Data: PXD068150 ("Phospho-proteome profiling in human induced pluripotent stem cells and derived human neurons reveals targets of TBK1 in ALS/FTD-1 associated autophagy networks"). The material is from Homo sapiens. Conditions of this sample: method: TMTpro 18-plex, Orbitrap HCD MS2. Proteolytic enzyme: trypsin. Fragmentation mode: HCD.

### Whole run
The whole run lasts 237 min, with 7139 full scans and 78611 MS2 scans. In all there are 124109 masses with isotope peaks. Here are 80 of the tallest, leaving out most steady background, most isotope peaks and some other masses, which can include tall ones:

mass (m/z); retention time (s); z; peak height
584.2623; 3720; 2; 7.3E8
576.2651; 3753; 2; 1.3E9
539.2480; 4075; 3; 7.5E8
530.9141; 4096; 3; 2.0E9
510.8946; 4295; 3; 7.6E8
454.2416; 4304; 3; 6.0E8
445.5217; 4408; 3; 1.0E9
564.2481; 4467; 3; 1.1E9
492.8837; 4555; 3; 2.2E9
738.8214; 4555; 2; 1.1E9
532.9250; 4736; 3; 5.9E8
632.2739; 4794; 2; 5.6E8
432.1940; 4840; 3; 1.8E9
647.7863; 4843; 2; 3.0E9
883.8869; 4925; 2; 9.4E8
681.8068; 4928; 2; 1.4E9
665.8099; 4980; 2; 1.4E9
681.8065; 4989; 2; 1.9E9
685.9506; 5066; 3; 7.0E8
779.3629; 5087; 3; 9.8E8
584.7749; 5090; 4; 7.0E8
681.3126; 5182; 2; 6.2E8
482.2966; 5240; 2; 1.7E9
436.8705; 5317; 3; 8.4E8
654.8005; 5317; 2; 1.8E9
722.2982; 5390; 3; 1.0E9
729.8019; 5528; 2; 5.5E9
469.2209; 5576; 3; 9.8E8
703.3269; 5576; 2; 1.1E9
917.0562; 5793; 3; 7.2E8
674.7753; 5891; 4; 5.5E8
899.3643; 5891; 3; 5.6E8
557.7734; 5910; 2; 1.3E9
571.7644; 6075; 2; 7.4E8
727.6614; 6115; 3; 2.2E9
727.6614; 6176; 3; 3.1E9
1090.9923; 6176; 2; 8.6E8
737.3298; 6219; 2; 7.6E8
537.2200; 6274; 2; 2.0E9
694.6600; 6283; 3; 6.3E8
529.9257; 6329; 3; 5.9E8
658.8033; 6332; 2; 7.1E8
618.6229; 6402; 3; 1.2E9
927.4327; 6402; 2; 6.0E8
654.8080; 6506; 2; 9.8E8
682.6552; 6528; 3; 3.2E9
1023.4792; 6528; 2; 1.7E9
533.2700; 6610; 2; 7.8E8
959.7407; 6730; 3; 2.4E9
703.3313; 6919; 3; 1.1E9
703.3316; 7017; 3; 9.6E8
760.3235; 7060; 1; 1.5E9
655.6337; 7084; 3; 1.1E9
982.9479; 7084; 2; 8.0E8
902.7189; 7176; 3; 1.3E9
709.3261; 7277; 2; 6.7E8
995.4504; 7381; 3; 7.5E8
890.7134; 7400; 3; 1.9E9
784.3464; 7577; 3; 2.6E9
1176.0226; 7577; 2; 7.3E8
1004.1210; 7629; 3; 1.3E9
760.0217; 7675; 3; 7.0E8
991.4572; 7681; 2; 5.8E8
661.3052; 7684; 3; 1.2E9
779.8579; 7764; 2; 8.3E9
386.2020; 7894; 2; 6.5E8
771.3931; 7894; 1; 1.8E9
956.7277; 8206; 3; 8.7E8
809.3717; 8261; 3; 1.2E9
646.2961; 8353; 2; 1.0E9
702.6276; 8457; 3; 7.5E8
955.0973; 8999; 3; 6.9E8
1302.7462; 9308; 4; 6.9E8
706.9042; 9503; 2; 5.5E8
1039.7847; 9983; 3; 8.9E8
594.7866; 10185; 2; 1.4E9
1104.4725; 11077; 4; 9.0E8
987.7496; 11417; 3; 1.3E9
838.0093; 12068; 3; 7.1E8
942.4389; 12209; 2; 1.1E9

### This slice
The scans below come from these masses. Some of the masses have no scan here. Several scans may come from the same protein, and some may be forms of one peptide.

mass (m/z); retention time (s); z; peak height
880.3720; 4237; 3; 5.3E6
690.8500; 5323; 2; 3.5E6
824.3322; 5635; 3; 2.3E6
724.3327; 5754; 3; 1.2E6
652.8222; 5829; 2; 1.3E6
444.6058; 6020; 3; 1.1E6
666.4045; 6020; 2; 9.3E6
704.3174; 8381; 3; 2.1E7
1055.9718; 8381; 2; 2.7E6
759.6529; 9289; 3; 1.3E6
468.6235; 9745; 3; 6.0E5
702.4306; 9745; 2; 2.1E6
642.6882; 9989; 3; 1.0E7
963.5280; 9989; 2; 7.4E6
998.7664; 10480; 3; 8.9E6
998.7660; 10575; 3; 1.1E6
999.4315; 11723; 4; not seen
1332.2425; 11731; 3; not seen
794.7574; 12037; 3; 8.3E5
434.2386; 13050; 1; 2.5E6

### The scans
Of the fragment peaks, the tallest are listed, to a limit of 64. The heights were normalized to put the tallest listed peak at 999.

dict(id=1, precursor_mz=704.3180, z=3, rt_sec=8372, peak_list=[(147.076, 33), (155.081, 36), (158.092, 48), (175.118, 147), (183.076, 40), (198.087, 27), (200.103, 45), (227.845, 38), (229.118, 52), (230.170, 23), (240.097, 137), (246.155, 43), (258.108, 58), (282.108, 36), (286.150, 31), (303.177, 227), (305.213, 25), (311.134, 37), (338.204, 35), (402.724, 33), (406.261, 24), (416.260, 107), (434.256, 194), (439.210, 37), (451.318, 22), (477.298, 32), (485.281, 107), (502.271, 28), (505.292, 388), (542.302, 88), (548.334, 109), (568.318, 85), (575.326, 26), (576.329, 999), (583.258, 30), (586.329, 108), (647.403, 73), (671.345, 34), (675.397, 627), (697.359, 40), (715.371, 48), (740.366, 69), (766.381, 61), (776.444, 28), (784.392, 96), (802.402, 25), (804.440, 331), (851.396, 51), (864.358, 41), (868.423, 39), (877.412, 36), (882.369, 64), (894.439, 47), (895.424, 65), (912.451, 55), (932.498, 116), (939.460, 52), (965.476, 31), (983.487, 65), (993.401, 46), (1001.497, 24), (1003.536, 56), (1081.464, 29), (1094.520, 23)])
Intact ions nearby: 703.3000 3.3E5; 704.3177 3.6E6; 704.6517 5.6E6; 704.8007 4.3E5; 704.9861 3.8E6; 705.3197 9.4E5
Matched peaks: 175.118 = y1 | 246.155 = y2 | 303.177 = y3 | 416.260 = y4 | 583.258 = y5 | 434.256 = b1 | 505.292 = b2 | 576.329 = b3 | 675.397 = b4 | 804.440 = b5 | 932.498 = b6 | 1003.536 = b7 | 158.092 = y1-17 | 286.150 = y3-17 | 485.281 = y5-98 | 586.329 = y6-98 | 715.371 = y7-98 | 882.369 = y8-98 | 1081.464 = y10-98 | 406.261 = a1 | 477.298 = a2 | 548.334 = a3 | 647.403 = a4 | 776.444 = a5 | 200.103 = internal QA | 229.118 = internal VE | 240.097 = internal EQ-18 | 258.108 = internal EQ | 305.213 = whole tag
Potential peptides:
1. [TMTpro]-EAAVEQAQS[Phospho]ETS[Phospho]LGAR, probability 0.98

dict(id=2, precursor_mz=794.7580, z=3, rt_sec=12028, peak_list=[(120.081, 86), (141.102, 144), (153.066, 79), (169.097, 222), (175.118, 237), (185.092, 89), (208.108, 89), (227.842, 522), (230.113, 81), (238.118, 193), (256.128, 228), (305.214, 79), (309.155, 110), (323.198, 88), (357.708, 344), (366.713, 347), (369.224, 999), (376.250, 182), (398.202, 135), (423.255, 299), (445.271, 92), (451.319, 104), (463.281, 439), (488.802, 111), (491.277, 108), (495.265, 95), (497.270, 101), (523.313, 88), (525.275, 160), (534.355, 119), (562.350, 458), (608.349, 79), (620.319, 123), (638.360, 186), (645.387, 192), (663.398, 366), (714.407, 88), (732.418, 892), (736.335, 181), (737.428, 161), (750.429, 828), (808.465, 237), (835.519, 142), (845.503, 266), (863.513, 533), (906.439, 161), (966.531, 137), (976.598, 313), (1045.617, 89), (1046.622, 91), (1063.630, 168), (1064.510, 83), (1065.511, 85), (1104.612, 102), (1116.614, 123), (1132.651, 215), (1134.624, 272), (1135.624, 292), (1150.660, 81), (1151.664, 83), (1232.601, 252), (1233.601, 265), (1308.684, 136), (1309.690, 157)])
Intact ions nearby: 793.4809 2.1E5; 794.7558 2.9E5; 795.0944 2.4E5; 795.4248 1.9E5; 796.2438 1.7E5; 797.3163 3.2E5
Matched peaks: 175.118 = y1 | 369.224 = y3 | 736.335 = y6 | 906.439 = y8 | 1064.510 = y10 | 1232.601 = y12 | 376.250 = b1 | 463.281 = b2 | 562.350 = b3 | 663.398 = b4 | 750.429 = b5 | 863.513 = b6 | 976.598 = b7 | 1063.630 = b8 | 1150.660 = b9 | 525.275 = y5-98 | 638.360 = y6-98 | 737.428 = y7-98 | 808.465 = y8-98 | 966.531 = y10-98 | 1134.624 = y12-98 | 1308.684 = y14-98 | 445.271 = b2-18 | 645.387 = b4-18 | 732.418 = b5-18 | 845.503 = b6-18 | 1045.617 = b8-18 | 1132.651 = b9-18 | 534.355 = a3 | 835.519 = a6 | 141.102 = internal PA-28 | 169.097 = internal PA | 185.092 = internal SP | 230.113 = internal ASA | 238.118 = internal SPA-18 | 256.128 = internal SPA | 398.202 = internal PASAA | 497.270 = internal PASAAV | 305.214 = whole tag | 1046.622 = b8-18 isotope | 1065.511 = y10 isotope | 1135.624 = y12-98 isotope | 1151.664 = b9 isotope | 1233.601 = y12 isotope | 1309.690 = y14-98 isotope
Potential peptides:
1. [TMTpro]-ASVTSLLSSPASAAVLSS[Phospho]PPR, probability 0.95

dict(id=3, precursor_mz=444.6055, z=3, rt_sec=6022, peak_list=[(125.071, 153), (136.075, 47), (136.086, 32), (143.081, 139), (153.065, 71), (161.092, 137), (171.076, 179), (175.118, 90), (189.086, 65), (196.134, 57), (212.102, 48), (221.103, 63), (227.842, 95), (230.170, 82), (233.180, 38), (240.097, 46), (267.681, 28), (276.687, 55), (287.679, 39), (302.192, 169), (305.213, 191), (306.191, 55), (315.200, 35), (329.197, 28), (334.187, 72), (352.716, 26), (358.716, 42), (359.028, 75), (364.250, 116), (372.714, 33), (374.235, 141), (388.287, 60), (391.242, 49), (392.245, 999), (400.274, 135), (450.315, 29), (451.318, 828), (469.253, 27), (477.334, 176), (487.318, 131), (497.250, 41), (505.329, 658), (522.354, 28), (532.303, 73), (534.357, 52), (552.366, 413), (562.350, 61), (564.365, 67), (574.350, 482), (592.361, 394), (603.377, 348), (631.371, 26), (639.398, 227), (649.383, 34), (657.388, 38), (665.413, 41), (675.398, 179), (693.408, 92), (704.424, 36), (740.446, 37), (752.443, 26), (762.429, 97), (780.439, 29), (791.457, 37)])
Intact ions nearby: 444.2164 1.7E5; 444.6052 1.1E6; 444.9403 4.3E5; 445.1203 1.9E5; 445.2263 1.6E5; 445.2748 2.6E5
Matched peaks: 451.318 = y1 | 552.366 = y2 | 276.687 = y2(2+) | 639.398 = y3 | 740.446 = y4 | 392.245 = b1 | 505.329 = b2 | 592.361 = b3 | 693.408 = b4 | 780.439 = b5 | 534.357 = y2-18 | 267.681 = y2-18(2+) | 487.318 = b2-18 | 574.350 = b3-18 | 675.398 = b4-18 | 762.429 = b5-18 | 364.250 = a1 | 477.334 = a2 | 564.365 = a3 | 665.413 = a4 | 752.443 = a5 | 161.092 = internal ST-28 | 171.076 = internal ST-18 | 189.086 = internal ST | 305.213 = whole tag
Potential peptides:
1. [TMTpro]-SISTSTK[TMTpro], probability 0.99

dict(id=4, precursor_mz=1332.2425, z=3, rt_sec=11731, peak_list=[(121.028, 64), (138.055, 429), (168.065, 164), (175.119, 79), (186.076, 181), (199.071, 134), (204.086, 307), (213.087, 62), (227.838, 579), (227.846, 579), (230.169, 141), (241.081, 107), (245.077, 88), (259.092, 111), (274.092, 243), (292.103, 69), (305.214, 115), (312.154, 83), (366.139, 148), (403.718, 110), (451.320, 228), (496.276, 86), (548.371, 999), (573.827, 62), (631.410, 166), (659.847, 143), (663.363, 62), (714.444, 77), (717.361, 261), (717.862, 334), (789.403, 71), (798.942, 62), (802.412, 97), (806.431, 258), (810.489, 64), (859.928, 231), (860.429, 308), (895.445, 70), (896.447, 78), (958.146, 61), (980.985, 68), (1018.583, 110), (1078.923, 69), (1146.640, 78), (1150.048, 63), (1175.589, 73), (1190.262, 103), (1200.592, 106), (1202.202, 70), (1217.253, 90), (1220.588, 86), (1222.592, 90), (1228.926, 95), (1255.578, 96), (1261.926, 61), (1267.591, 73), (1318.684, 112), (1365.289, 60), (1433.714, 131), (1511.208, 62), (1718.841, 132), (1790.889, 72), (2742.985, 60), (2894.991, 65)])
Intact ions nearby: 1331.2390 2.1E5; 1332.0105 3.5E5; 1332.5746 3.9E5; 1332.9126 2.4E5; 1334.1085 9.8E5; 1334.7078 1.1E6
Matched peaks: none
Potential peptides: unknown

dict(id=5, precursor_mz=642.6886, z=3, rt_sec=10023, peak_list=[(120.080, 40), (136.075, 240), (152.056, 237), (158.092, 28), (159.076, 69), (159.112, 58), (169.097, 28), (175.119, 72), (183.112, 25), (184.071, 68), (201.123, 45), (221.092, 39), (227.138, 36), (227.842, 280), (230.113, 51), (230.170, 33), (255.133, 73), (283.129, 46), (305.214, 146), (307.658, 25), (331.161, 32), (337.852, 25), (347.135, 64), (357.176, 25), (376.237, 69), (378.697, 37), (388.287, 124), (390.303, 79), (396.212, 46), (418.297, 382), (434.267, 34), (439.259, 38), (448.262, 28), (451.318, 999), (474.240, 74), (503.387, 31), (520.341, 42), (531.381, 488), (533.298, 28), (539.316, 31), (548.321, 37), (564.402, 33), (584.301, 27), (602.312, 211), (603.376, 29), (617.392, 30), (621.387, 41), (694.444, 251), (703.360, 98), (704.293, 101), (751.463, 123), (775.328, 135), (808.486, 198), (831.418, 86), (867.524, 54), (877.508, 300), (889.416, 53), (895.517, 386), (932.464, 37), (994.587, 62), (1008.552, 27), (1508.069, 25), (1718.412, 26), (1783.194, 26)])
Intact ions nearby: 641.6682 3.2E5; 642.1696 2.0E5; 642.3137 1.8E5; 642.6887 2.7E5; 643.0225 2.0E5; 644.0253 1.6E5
Matched peaks: 451.318 = y1 | 602.312 = y2 | 703.360 = y3 | 831.418 = y5 | 932.464 = y6 | 418.297 = b1 | 531.381 = b2 | 694.444 = b3 | 751.463 = b4 | 808.486 = b5 | 895.517 = b6 | 994.587 = b7 | 584.301 = y2-18 | 378.697 = y4-18(2+) | 877.508 = b6-18 | 390.303 = a1 | 503.387 = a2 | 867.524 = a6 | 159.076 = internal TG | 183.112 = internal VT-18 | 201.123 = internal VT | 221.092 = internal YG | 230.113 = internal TGA | 331.161 = internal TGAT | 136.075 = immonium Y | 305.214 = whole tag
Potential peptides:
1. [TMTpro]-IIYGGSVTGATC[Trioxidation]K[TMTpro], probability 0.90

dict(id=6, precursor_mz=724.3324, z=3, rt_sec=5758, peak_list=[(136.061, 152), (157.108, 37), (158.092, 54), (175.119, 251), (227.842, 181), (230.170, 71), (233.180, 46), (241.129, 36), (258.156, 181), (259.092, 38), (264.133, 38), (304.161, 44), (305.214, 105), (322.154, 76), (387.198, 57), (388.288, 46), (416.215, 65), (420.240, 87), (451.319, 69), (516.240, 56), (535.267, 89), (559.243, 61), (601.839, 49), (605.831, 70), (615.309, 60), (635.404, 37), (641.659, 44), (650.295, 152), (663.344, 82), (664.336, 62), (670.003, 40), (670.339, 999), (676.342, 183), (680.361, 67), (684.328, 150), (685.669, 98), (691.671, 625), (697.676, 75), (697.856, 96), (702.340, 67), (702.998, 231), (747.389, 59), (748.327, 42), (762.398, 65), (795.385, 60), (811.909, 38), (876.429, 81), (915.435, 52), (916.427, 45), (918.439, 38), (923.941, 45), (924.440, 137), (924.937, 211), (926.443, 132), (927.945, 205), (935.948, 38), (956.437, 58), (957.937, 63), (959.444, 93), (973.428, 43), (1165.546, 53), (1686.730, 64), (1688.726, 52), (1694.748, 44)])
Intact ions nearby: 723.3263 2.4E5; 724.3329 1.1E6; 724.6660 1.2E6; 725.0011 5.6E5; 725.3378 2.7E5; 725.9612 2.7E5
Matched peaks: 175.119 = y1 | 322.154 = y2 | 420.240 = b1 | 535.267 = b2 | 650.295 = b3 | 605.831 = b5(2+) | 663.344 = b6(2+) | 157.108 = y1-18 | 158.092 = y1-17 | 258.156 = y2-64 | 387.198 = y3-64 | 516.240 = y4-64 | 615.309 = y5-64 | 748.327 = y6-98 | 697.856 = b7-98(2+) | 747.389 = b8-98(2+) | 811.909 = b9-98(2+) | 876.429 = b10-98(2+) | 691.671 = precursor-98(3+) | 702.998 = precursor-64(3+) | 305.214 = whole tag
Potential peptides:
1. [TMTpro]-DDDQK[TMTpro]DS[Phospho]VEEM[Oxidation]R, probability 0.99

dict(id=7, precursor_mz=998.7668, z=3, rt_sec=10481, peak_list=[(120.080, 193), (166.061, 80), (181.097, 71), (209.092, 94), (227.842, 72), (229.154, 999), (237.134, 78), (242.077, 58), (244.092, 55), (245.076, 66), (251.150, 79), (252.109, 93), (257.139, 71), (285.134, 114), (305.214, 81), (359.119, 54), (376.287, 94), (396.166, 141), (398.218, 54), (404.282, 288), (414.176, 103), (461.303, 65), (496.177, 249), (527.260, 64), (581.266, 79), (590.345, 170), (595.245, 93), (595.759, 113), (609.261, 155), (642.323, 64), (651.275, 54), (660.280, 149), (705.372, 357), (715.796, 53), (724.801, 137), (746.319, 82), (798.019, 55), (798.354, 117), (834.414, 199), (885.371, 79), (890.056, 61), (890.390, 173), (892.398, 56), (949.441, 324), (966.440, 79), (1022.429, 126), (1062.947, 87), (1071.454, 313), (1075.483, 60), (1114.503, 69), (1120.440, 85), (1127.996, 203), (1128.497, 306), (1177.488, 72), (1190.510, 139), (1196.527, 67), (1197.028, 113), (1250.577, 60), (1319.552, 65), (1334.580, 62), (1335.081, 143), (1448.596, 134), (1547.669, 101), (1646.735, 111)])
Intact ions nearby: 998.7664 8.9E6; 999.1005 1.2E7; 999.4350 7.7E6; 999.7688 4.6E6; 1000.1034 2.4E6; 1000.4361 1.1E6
Matched peaks: 229.154 = y2 | 642.323 = y5 | 1250.577 = y10 | 404.282 = b1 | 461.303 = b2 | 590.345 = b3 | 705.372 = b4 | 834.414 = b5 | 949.441 = b6 | 1120.440 = b17(2+) | 1075.483 = b8-98 | 1190.510 = b9-98 | 1319.552 = b10-98 | 1448.596 = b11-98 | 1547.669 = b12-98 | 1646.735 = b13-98 | 892.398 = b14-98(2+) | 1071.454 = b17-98(2+) | 1127.996 = b18-98(2+) | 1196.527 = b19-98(2+) | 1334.580 = b21-98(2+) | 376.287 = a1 | 237.134 = internal VH | 244.092 = internal NE | 245.076 = internal ED | 251.150 = internal IH | 252.109 = internal HN | 257.139 = internal HF-28 | 285.134 = internal HF | 359.119 = internal NED | 396.166 = internal HFE-18 | 398.218 = internal IHF | 414.176 = internal HFE | 496.177 = internal HNED | 527.260 = internal IHFE | 120.080 = immonium F | 305.214 = whole tag | 1128.497 = b18-98(2+) isotope | 1197.028 = b19-98(2+) isotope | 1335.081 = b21-98(2+) isotope
Potential peptides:
1. [TMTpro]-VGEDEDGS[Phospho]DEEVVHNEDIHFEPI, probability 0.99

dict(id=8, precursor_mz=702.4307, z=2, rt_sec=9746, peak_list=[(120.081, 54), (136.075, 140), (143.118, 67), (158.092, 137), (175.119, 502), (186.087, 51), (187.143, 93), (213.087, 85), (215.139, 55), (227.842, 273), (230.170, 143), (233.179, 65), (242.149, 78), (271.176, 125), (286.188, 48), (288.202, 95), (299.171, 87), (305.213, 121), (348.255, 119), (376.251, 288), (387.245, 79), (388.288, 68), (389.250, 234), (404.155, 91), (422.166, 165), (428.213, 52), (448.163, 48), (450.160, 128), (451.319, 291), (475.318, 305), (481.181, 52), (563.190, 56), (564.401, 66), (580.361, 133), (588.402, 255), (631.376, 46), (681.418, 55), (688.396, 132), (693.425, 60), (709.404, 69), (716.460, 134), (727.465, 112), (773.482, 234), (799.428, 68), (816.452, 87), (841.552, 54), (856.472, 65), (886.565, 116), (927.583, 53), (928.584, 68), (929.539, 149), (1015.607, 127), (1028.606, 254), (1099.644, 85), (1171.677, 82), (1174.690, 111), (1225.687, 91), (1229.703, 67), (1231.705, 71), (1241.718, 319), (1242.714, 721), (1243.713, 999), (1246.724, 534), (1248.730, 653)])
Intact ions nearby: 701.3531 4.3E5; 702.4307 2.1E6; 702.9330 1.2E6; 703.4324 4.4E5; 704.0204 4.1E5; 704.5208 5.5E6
Matched peaks: 175.119 = y1 | 288.202 = y2 | 389.250 = y3 | 631.376 = y5 | 688.396 = y6 | 816.452 = y7 | 929.539 = y8 | 1028.606 = y9 | 376.251 = b1 | 475.318 = b2 | 588.402 = b3 | 716.460 = b4 | 773.482 = b5 | 886.565 = b6 | 1015.607 = b7 | 158.092 = y1-17 | 271.176 = y2-17 | 799.428 = y7-17 | 348.255 = a1 | 693.425 = precursor-18(2+) | 299.171 = internal IQG | 428.213 = internal QGLE | 305.213 = whole tag
Potential peptides:
1. [TMTpro]-AVIQGLETLR, probability 0.99

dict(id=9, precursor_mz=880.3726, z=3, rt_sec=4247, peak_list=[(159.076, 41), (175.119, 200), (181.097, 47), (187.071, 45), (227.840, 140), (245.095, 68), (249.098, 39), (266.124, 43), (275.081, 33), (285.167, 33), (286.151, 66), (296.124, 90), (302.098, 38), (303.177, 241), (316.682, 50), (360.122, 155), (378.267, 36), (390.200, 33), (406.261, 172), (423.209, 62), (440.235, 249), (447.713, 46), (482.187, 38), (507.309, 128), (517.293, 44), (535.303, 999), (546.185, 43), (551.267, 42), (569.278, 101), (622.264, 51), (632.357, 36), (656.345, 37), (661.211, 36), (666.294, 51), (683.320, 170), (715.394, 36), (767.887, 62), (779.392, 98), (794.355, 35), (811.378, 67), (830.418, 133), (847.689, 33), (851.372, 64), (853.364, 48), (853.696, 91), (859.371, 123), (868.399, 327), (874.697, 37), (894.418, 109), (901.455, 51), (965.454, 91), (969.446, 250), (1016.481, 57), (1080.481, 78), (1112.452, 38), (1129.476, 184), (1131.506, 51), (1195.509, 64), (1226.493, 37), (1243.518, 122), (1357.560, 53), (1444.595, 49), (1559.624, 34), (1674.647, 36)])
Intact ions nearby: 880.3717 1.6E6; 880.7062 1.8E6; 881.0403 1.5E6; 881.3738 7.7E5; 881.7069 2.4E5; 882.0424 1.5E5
Matched peaks: 175.119 = y1 | 303.177 = y2 | 440.235 = y3 | 569.278 = y4 | 683.320 = y5 | 811.378 = y6 | 868.399 = y7 | 969.446 = y8 | 1129.476 = y9 | 1243.518 = y10 | 622.264 = y10(2+) | 1357.560 = y11 | 1444.595 = y12 | 1559.624 = y13 | 1674.647 = y14 | 406.261 = b1 | 535.303 = b2 | 632.357 = b3 | 779.392 = b4 | 894.418 = b5 | 965.454 = b6 | 1080.481 = b7 | 1195.509 = b8 | 285.167 = y2-18 | 286.151 = y2-17 | 423.209 = y3-17 | 551.267 = y4-18 | 666.294 = y5-17 | 794.355 = y6-17 | 851.372 = y7-17 | 1112.452 = y9-17 | 1226.493 = y10-17 | 517.293 = b2-18 | 715.394 = b4-64 | 830.418 = b5-64 | 901.455 = b6-64 | 1016.481 = b7-64 | 1131.506 = b8-64 | 378.267 = a1 | 507.309 = a2 | 874.697 = precursor-17(3+) | 159.076 = internal TG | 187.071 = internal DA | 245.095 = internal PM[Oxidation] | 266.124 = internal HQ | 275.081 = internal NC[Carbamidomethyl] | 302.098 = internal DAD | 360.122 = internal PM[Oxidation]D | 546.185 = internal PM[Oxidation]DAD | 661.211 = internal PM[Oxidation]DADD
Potential peptides:
1. [TMTpro]-TEPM[Oxidation]DADDSNNC[Carbamidomethyl]TGQNEHQR, probability 0.99

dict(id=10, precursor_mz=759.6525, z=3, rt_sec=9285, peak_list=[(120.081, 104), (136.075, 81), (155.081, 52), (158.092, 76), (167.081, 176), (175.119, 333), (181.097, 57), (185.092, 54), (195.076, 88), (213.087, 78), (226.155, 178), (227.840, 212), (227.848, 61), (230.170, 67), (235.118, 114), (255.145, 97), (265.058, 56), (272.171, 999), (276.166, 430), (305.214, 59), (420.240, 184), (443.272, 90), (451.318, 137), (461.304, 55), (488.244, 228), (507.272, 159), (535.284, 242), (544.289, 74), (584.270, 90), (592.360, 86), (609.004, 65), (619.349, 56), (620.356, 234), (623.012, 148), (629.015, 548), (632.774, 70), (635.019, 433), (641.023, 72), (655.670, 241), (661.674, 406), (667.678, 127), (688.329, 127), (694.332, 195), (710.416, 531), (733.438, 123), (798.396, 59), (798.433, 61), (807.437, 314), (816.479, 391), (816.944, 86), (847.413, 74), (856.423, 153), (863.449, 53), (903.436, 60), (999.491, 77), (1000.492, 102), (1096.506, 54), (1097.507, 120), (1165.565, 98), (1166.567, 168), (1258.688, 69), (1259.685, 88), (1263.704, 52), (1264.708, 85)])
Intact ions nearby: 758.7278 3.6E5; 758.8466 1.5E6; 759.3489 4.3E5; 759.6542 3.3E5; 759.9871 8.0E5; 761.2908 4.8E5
Matched peaks: 175.119 = y1 | 272.171 = y2 | 420.240 = b1 | 507.272 = b2 | 620.356 = b3 | 733.438 = b4 | 158.092 = y1-17 | 255.145 = y2-17 | 816.479 = b5-98 | 592.360 = a3 | 305.214 = whole tag
Potential peptides:
1. [TMTpro]-DSLIT[Phospho]PHVS[Phospho]RS[Phospho]ST[Phospho]PR, probability 0.40
2. [TMTpro]-DSLIT[Phospho]PHVS[Phospho]RSS[Phospho]T[Phospho]PR, probability 0.25
3. [TMTpro]-DSLIT[Phospho]PHVSRS[Phospho]S[Phospho]T[Phospho]PR, probability 0.20

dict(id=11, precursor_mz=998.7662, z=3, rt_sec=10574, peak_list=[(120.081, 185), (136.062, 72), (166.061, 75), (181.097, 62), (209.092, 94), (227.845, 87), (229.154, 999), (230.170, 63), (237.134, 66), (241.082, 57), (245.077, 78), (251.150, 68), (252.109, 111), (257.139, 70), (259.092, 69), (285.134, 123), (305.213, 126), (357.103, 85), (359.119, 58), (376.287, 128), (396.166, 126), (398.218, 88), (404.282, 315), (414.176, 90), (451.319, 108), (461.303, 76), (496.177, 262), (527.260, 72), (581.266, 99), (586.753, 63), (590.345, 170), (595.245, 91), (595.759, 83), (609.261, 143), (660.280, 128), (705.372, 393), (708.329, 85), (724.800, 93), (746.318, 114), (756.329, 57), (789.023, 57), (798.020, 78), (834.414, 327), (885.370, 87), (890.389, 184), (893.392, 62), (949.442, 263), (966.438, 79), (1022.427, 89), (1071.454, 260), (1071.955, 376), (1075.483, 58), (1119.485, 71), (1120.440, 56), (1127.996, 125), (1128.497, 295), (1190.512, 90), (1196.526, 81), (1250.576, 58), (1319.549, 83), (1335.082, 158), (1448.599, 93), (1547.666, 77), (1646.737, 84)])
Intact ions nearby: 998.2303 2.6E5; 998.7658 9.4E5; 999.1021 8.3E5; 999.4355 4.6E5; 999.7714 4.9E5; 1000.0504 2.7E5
Same precursor as scan 7, but 2 min later. Shared peaks include scan 7's b2, b3, b4, b5, b6, b17(2+), y2 and y10.
Matched peaks: 229.154 = y2 | 1250.576 = y10 | 404.282 = b1 | 461.303 = b2 | 590.345 = b3 | 705.372 = b4 | 834.414 = b5 | 949.442 = b6 | 1120.440 = b17(2+) | 1075.483 = b8-98 | 1190.512 = b9-98 | 1319.549 = b10-98 | 1448.599 = b11-98 | 1547.666 = b12-98 | 1646.737 = b13-98 | 1071.454 = b17-98(2+) | 1127.996 = b18-98(2+) | 1196.526 = b19-98(2+) | 376.287 = a1 | 237.134 = internal VH | 241.082 = internal EE-18 | 245.077 = internal ED | 251.150 = internal IH | 252.109 = internal HN | 257.139 = internal HF-28 | 259.092 = internal EE | 285.134 = internal HF | 359.119 = internal NED | 396.166 = internal HFE-18 | 398.218 = internal IHF | 414.176 = internal HFE | 496.177 = internal HNED | 527.260 = internal IHFE | 120.081 = immonium F | 305.213 = whole tag | 1071.955 = b17-98(2+) isotope | 1128.497 = b18-98(2+) isotope
Potential peptides:
1. [TMTpro]-VGEDEDGS[Phospho]DEEVVHNEDIHFEPI, probability 0.99

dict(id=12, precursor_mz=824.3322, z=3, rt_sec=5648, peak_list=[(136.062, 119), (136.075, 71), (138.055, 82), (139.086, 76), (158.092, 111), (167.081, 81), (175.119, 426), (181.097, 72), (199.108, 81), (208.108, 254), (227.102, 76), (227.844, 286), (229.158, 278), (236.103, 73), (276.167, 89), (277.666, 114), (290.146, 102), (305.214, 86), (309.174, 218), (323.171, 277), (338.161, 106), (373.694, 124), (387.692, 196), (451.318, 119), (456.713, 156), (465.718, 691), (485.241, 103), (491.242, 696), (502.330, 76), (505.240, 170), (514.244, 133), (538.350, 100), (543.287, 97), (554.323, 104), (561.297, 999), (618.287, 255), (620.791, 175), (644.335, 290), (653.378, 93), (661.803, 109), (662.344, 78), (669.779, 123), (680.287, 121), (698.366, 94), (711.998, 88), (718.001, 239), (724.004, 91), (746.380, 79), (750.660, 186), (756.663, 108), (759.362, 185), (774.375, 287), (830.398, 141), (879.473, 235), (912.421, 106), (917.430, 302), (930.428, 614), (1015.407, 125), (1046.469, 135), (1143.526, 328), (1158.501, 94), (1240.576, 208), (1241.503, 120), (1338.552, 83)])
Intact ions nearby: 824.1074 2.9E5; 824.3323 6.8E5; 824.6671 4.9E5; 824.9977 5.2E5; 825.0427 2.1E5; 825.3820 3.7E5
Matched peaks: none
Potential peptides: no reliable match

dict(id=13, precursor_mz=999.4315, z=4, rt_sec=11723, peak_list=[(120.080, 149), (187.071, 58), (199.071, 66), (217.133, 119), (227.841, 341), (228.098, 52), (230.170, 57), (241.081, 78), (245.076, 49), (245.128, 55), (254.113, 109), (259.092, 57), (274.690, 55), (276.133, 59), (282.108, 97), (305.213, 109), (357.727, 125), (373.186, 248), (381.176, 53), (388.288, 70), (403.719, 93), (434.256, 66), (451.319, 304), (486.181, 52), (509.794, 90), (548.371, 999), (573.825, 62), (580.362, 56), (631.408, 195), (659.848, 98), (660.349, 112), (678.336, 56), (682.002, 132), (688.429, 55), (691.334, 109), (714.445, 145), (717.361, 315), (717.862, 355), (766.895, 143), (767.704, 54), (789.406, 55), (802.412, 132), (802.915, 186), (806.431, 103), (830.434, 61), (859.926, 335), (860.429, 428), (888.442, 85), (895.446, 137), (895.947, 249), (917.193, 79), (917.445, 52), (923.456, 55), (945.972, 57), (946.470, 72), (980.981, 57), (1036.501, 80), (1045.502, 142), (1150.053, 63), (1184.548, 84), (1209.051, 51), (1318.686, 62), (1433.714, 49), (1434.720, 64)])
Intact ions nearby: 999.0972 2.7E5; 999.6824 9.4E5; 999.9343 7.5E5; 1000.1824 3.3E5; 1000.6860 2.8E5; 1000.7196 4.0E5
Matched peaks: 451.319 = y1 | 548.371 = y2 | 274.690 = y2(2+) | 830.434 = y4 | 434.256 = b1 | 806.431 = b4 | 403.719 = b4(2+) | 509.794 = b6(2+) | 573.825 = b7(2+) | 1318.686 = b9 | 659.848 = b9(2+) | 1433.714 = b10 | 717.361 = b10(2+) | 766.895 = b11(2+) | 802.412 = b12(2+) | 859.926 = b13(2+) | 895.446 = b14(2+) | 945.972 = b15(2+) | 631.408 = y3-98 | 789.406 = b4-17 | 980.981 = b16-17(2+) | 1045.502 = b17-17(2+) | 187.071 = internal AD | 305.213 = whole tag | 660.349 = b9(2+) isotope | 717.862 = b10(2+) isotope | 802.915 = b12(2+) isotope | 860.429 = b13(2+) isotope | 895.947 = b14(2+) isotope | 946.470 = b15(2+) isotope | 1434.720 = b10 isotope
Potential peptides:
1. [TMTpro]-ERTDVIQGDDVADATSEVEVS[Phospho]S[Phospho]TS[Phospho]ETT[Phospho]PK[TMTpro], probability 0.15
2. [TMTpro]-ERTDVIQGDDVADATSEVEVS[Phospho]ST[Phospho]S[Phospho]ETT[Phospho]PK[TMTpro], probability 0.10
3. [TMTpro]-ERTDVIQGDDVADATSEVEVSS[Phospho]T[Phospho]S[Phospho]ETT[Phospho]PK[TMTpro], probability 0.10
4. [TMTpro]-ERTDVIQGDDVADATSEVEVS[Phospho]S[Phospho]T[Phospho]SETT[Phospho]PK[TMTpro], probability 0.10

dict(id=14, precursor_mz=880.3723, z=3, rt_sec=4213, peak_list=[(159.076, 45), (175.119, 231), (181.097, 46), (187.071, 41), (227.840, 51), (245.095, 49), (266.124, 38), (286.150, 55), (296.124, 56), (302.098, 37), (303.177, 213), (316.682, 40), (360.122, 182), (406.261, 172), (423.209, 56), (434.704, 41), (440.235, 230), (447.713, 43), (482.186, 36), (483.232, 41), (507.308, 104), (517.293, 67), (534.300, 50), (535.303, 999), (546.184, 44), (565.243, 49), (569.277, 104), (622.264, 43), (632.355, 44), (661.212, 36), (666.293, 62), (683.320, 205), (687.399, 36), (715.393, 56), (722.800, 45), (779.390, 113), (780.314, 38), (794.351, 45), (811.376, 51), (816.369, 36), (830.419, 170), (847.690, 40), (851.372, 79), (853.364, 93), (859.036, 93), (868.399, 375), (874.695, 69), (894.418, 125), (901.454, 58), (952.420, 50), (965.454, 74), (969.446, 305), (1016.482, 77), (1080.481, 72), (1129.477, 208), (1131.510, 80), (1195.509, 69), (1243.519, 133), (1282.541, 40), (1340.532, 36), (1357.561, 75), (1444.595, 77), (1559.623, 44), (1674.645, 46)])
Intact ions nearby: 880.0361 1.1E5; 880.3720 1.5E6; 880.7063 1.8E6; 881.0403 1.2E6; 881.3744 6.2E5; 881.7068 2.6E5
The same precursor as scan 9. Recurring here: that scan's y8, y9, y10, y10(2+), y11, y12, y13 and y14.
Matched peaks: 175.119 = y1 | 303.177 = y2 | 440.235 = y3 | 569.277 = y4 | 683.320 = y5 | 811.376 = y6 | 868.399 = y7 | 434.704 = y7(2+) | 969.446 = y8 | 1129.477 = y9 | 565.243 = y9(2+) | 1243.519 = y10 | 622.264 = y10(2+) | 1357.561 = y11 | 1444.595 = y12 | 722.800 = y12(2+) | 1559.623 = y13 | 780.314 = y13(2+) | 1674.645 = y14 | 406.261 = b1 | 535.303 = b2 | 632.355 = b3 | 779.390 = b4 | 894.418 = b5 | 965.454 = b6 | 1080.481 = b7 | 1195.509 = b8 | 1282.541 = b9 | 286.150 = y2-17 | 423.209 = y3-17 | 666.293 = y5-17 | 794.351 = y6-17 | 851.372 = y7-17 | 952.420 = y8-17 | 1340.532 = y11-17 | 517.293 = b2-18 | 715.393 = b4-64 | 830.419 = b5-64 | 901.454 = b6-64 | 1016.482 = b7-64 | 1131.510 = b8-64 | 507.308 = a2 | 859.036 = precursor-64(3+) | 874.695 = precursor-17(3+) | 159.076 = internal TG | 187.071 = internal DA | 245.095 = internal PM[Oxidation] | 266.124 = internal HQ | 302.098 = internal DAD | 360.122 = internal PM[Oxidation]D | 546.184 = internal PM[Oxidation]DAD | 661.212 = internal PM[Oxidation]DADD
Potential peptides:
1. [TMTpro]-TEPM[Oxidation]DADDSNNC[Carbamidomethyl]TGQNEHQR, probability 0.99

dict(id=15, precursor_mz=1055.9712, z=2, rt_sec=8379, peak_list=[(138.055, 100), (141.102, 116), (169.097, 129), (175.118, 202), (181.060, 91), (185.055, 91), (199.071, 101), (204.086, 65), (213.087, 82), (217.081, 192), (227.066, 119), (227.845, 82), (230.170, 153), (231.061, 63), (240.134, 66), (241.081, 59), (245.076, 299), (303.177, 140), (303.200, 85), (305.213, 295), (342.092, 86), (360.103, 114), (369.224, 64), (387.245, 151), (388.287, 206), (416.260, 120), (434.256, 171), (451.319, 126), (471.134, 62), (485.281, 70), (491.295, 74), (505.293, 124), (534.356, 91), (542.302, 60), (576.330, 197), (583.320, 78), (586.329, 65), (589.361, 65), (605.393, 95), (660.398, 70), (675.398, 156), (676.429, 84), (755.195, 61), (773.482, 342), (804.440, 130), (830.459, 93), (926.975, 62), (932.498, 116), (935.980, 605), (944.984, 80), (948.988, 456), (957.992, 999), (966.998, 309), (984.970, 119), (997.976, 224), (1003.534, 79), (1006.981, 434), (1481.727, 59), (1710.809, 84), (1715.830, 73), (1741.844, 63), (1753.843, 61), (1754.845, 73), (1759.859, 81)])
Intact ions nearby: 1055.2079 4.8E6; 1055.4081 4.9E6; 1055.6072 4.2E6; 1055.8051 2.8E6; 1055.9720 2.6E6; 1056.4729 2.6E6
Same neutral mass as scan 1, at another charge and at about the same time. The peaks in common include scan 1's b3, b4, b5, b6, b7, y1, y3 and y4.
Matched peaks: 175.118 = y1 | 303.177 = y3 | 416.260 = y4 | 434.256 = b1 | 505.293 = b2 | 576.330 = b3 | 675.398 = b4 | 804.440 = b5 | 932.498 = b6 | 1003.534 = b7 | 485.281 = y5-98 | 586.329 = y6-98 | 1006.981 = precursor-98(2+) | 305.213 = whole tag
Potential peptides:
1. [TMTpro]-EAAVEQAQS[Phospho]ETS[Phospho]LGAR, probability 0.95

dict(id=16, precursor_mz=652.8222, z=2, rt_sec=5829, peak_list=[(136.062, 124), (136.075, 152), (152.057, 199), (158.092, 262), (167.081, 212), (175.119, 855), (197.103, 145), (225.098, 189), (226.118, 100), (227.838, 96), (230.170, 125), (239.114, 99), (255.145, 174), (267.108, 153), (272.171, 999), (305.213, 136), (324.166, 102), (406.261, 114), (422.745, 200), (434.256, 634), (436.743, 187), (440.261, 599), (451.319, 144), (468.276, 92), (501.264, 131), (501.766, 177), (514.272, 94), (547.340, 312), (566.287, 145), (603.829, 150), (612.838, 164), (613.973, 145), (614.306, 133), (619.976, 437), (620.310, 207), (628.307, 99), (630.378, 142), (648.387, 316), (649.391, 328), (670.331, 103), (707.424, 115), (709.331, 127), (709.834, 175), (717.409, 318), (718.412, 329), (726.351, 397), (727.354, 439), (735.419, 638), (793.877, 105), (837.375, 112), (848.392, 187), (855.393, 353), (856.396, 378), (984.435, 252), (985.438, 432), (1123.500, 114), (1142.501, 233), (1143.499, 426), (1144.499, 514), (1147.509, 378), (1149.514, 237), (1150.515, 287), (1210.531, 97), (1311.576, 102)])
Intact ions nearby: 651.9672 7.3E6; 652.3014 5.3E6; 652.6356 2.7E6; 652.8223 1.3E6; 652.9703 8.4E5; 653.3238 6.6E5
Matched peaks: 175.119 = y1 | 514.272 = y5 | 468.276 = b1 | 628.307 = b2 | 848.392 = b4 | 158.092 = y1-17 | 136.075 = immonium Y | 305.213 = whole tag
Potential peptides:
1. [TMTpro]-YC[Carbamidomethyl]YGPQGR, probability 0.90

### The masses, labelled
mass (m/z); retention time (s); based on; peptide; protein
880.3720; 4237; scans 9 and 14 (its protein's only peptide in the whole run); [TMTpro]-TEPM[Oxidation]DADDSNNC[Carbamidomethyl]TGQNEHQR; MED7 (rests on one peptide)
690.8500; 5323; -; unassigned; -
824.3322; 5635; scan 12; unassigned; -
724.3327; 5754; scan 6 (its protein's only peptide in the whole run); [TMTpro]-DDDQK[TMTpro]DS[Phospho]VEEM[Oxidation]R; DHX37 (rests on one peptide)
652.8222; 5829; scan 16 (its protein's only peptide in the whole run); [TMTpro]-YC[Carbamidomethyl]YGPQGR; FKBP8 (rests on one peptide)
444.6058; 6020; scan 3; [TMTpro]-SISTSTK[TMTpro]; DNAJB6 (or a close relative)
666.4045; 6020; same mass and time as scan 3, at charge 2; [TMTpro]-SISTSTK[TMTpro]; DNAJB6 (or a close relative)
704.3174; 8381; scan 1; [TMTpro]-EAAVEQAQS[Phospho]ETS[Phospho]LGAR; DNAJB6
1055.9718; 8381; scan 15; [TMTpro]-EAAVEQAQS[Phospho]ETS[Phospho]LGAR; DNAJB6
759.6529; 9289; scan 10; [TMTpro]-DSLIT[Phospho]PHVS[Phospho]RS[Phospho]ST[Phospho]PR (site uncertain); RANBP2 (or a close relative)
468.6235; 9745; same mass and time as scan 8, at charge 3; [TMTpro]-AVIQGLETLR; KLC2
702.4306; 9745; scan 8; [TMTpro]-AVIQGLETLR; KLC2
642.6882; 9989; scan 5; [TMTpro]-IIYGGSVTGATC[Trioxidation]K[TMTpro]; TPI1
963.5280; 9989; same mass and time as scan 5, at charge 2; [TMTpro]-IIYGGSVTGATC[Trioxidation]K[TMTpro]; TPI1
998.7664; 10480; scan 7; [TMTpro]-VGEDEDGS[Phospho]DEEVVHNEDIHFEPI; RANBP2
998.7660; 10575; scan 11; [TMTpro]-VGEDEDGS[Phospho]DEEVVHNEDIHFEPI; RANBP2
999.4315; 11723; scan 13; [TMTpro]-ERTDVIQGDDVADATSEVEVS[Phospho]S[Phospho]TS[Phospho]ETT[Phospho]PK[TMTpro] (only a guess); RANBP2, if the peptide is right
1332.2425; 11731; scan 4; unassigned; -
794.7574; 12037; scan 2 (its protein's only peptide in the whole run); [TMTpro]-ASVTSLLSSPASAAVLSS[Phospho]PPR; ZNF532 (rests on one peptide)
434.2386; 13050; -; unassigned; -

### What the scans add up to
- Scans 1, 3 and 15: 2 peptides of Isoform C of DnaJ homolog subfamily B member 6 (DNAJB6, O75190-3). These scans cover residues 190-196 and 304-319 of its 325 residues. 1 of the peptides could also come from a close relative.
- Scans 7, 10 and 11: 2 peptides of E3 SUMO-protein ligase RanBP2 (RANBP2, P49792). These scans cover residues 2446-2460 and 2893-2915 of its 3224 residues. 1 of the peptides could also come from a close relative. Scan 13 may belong here too.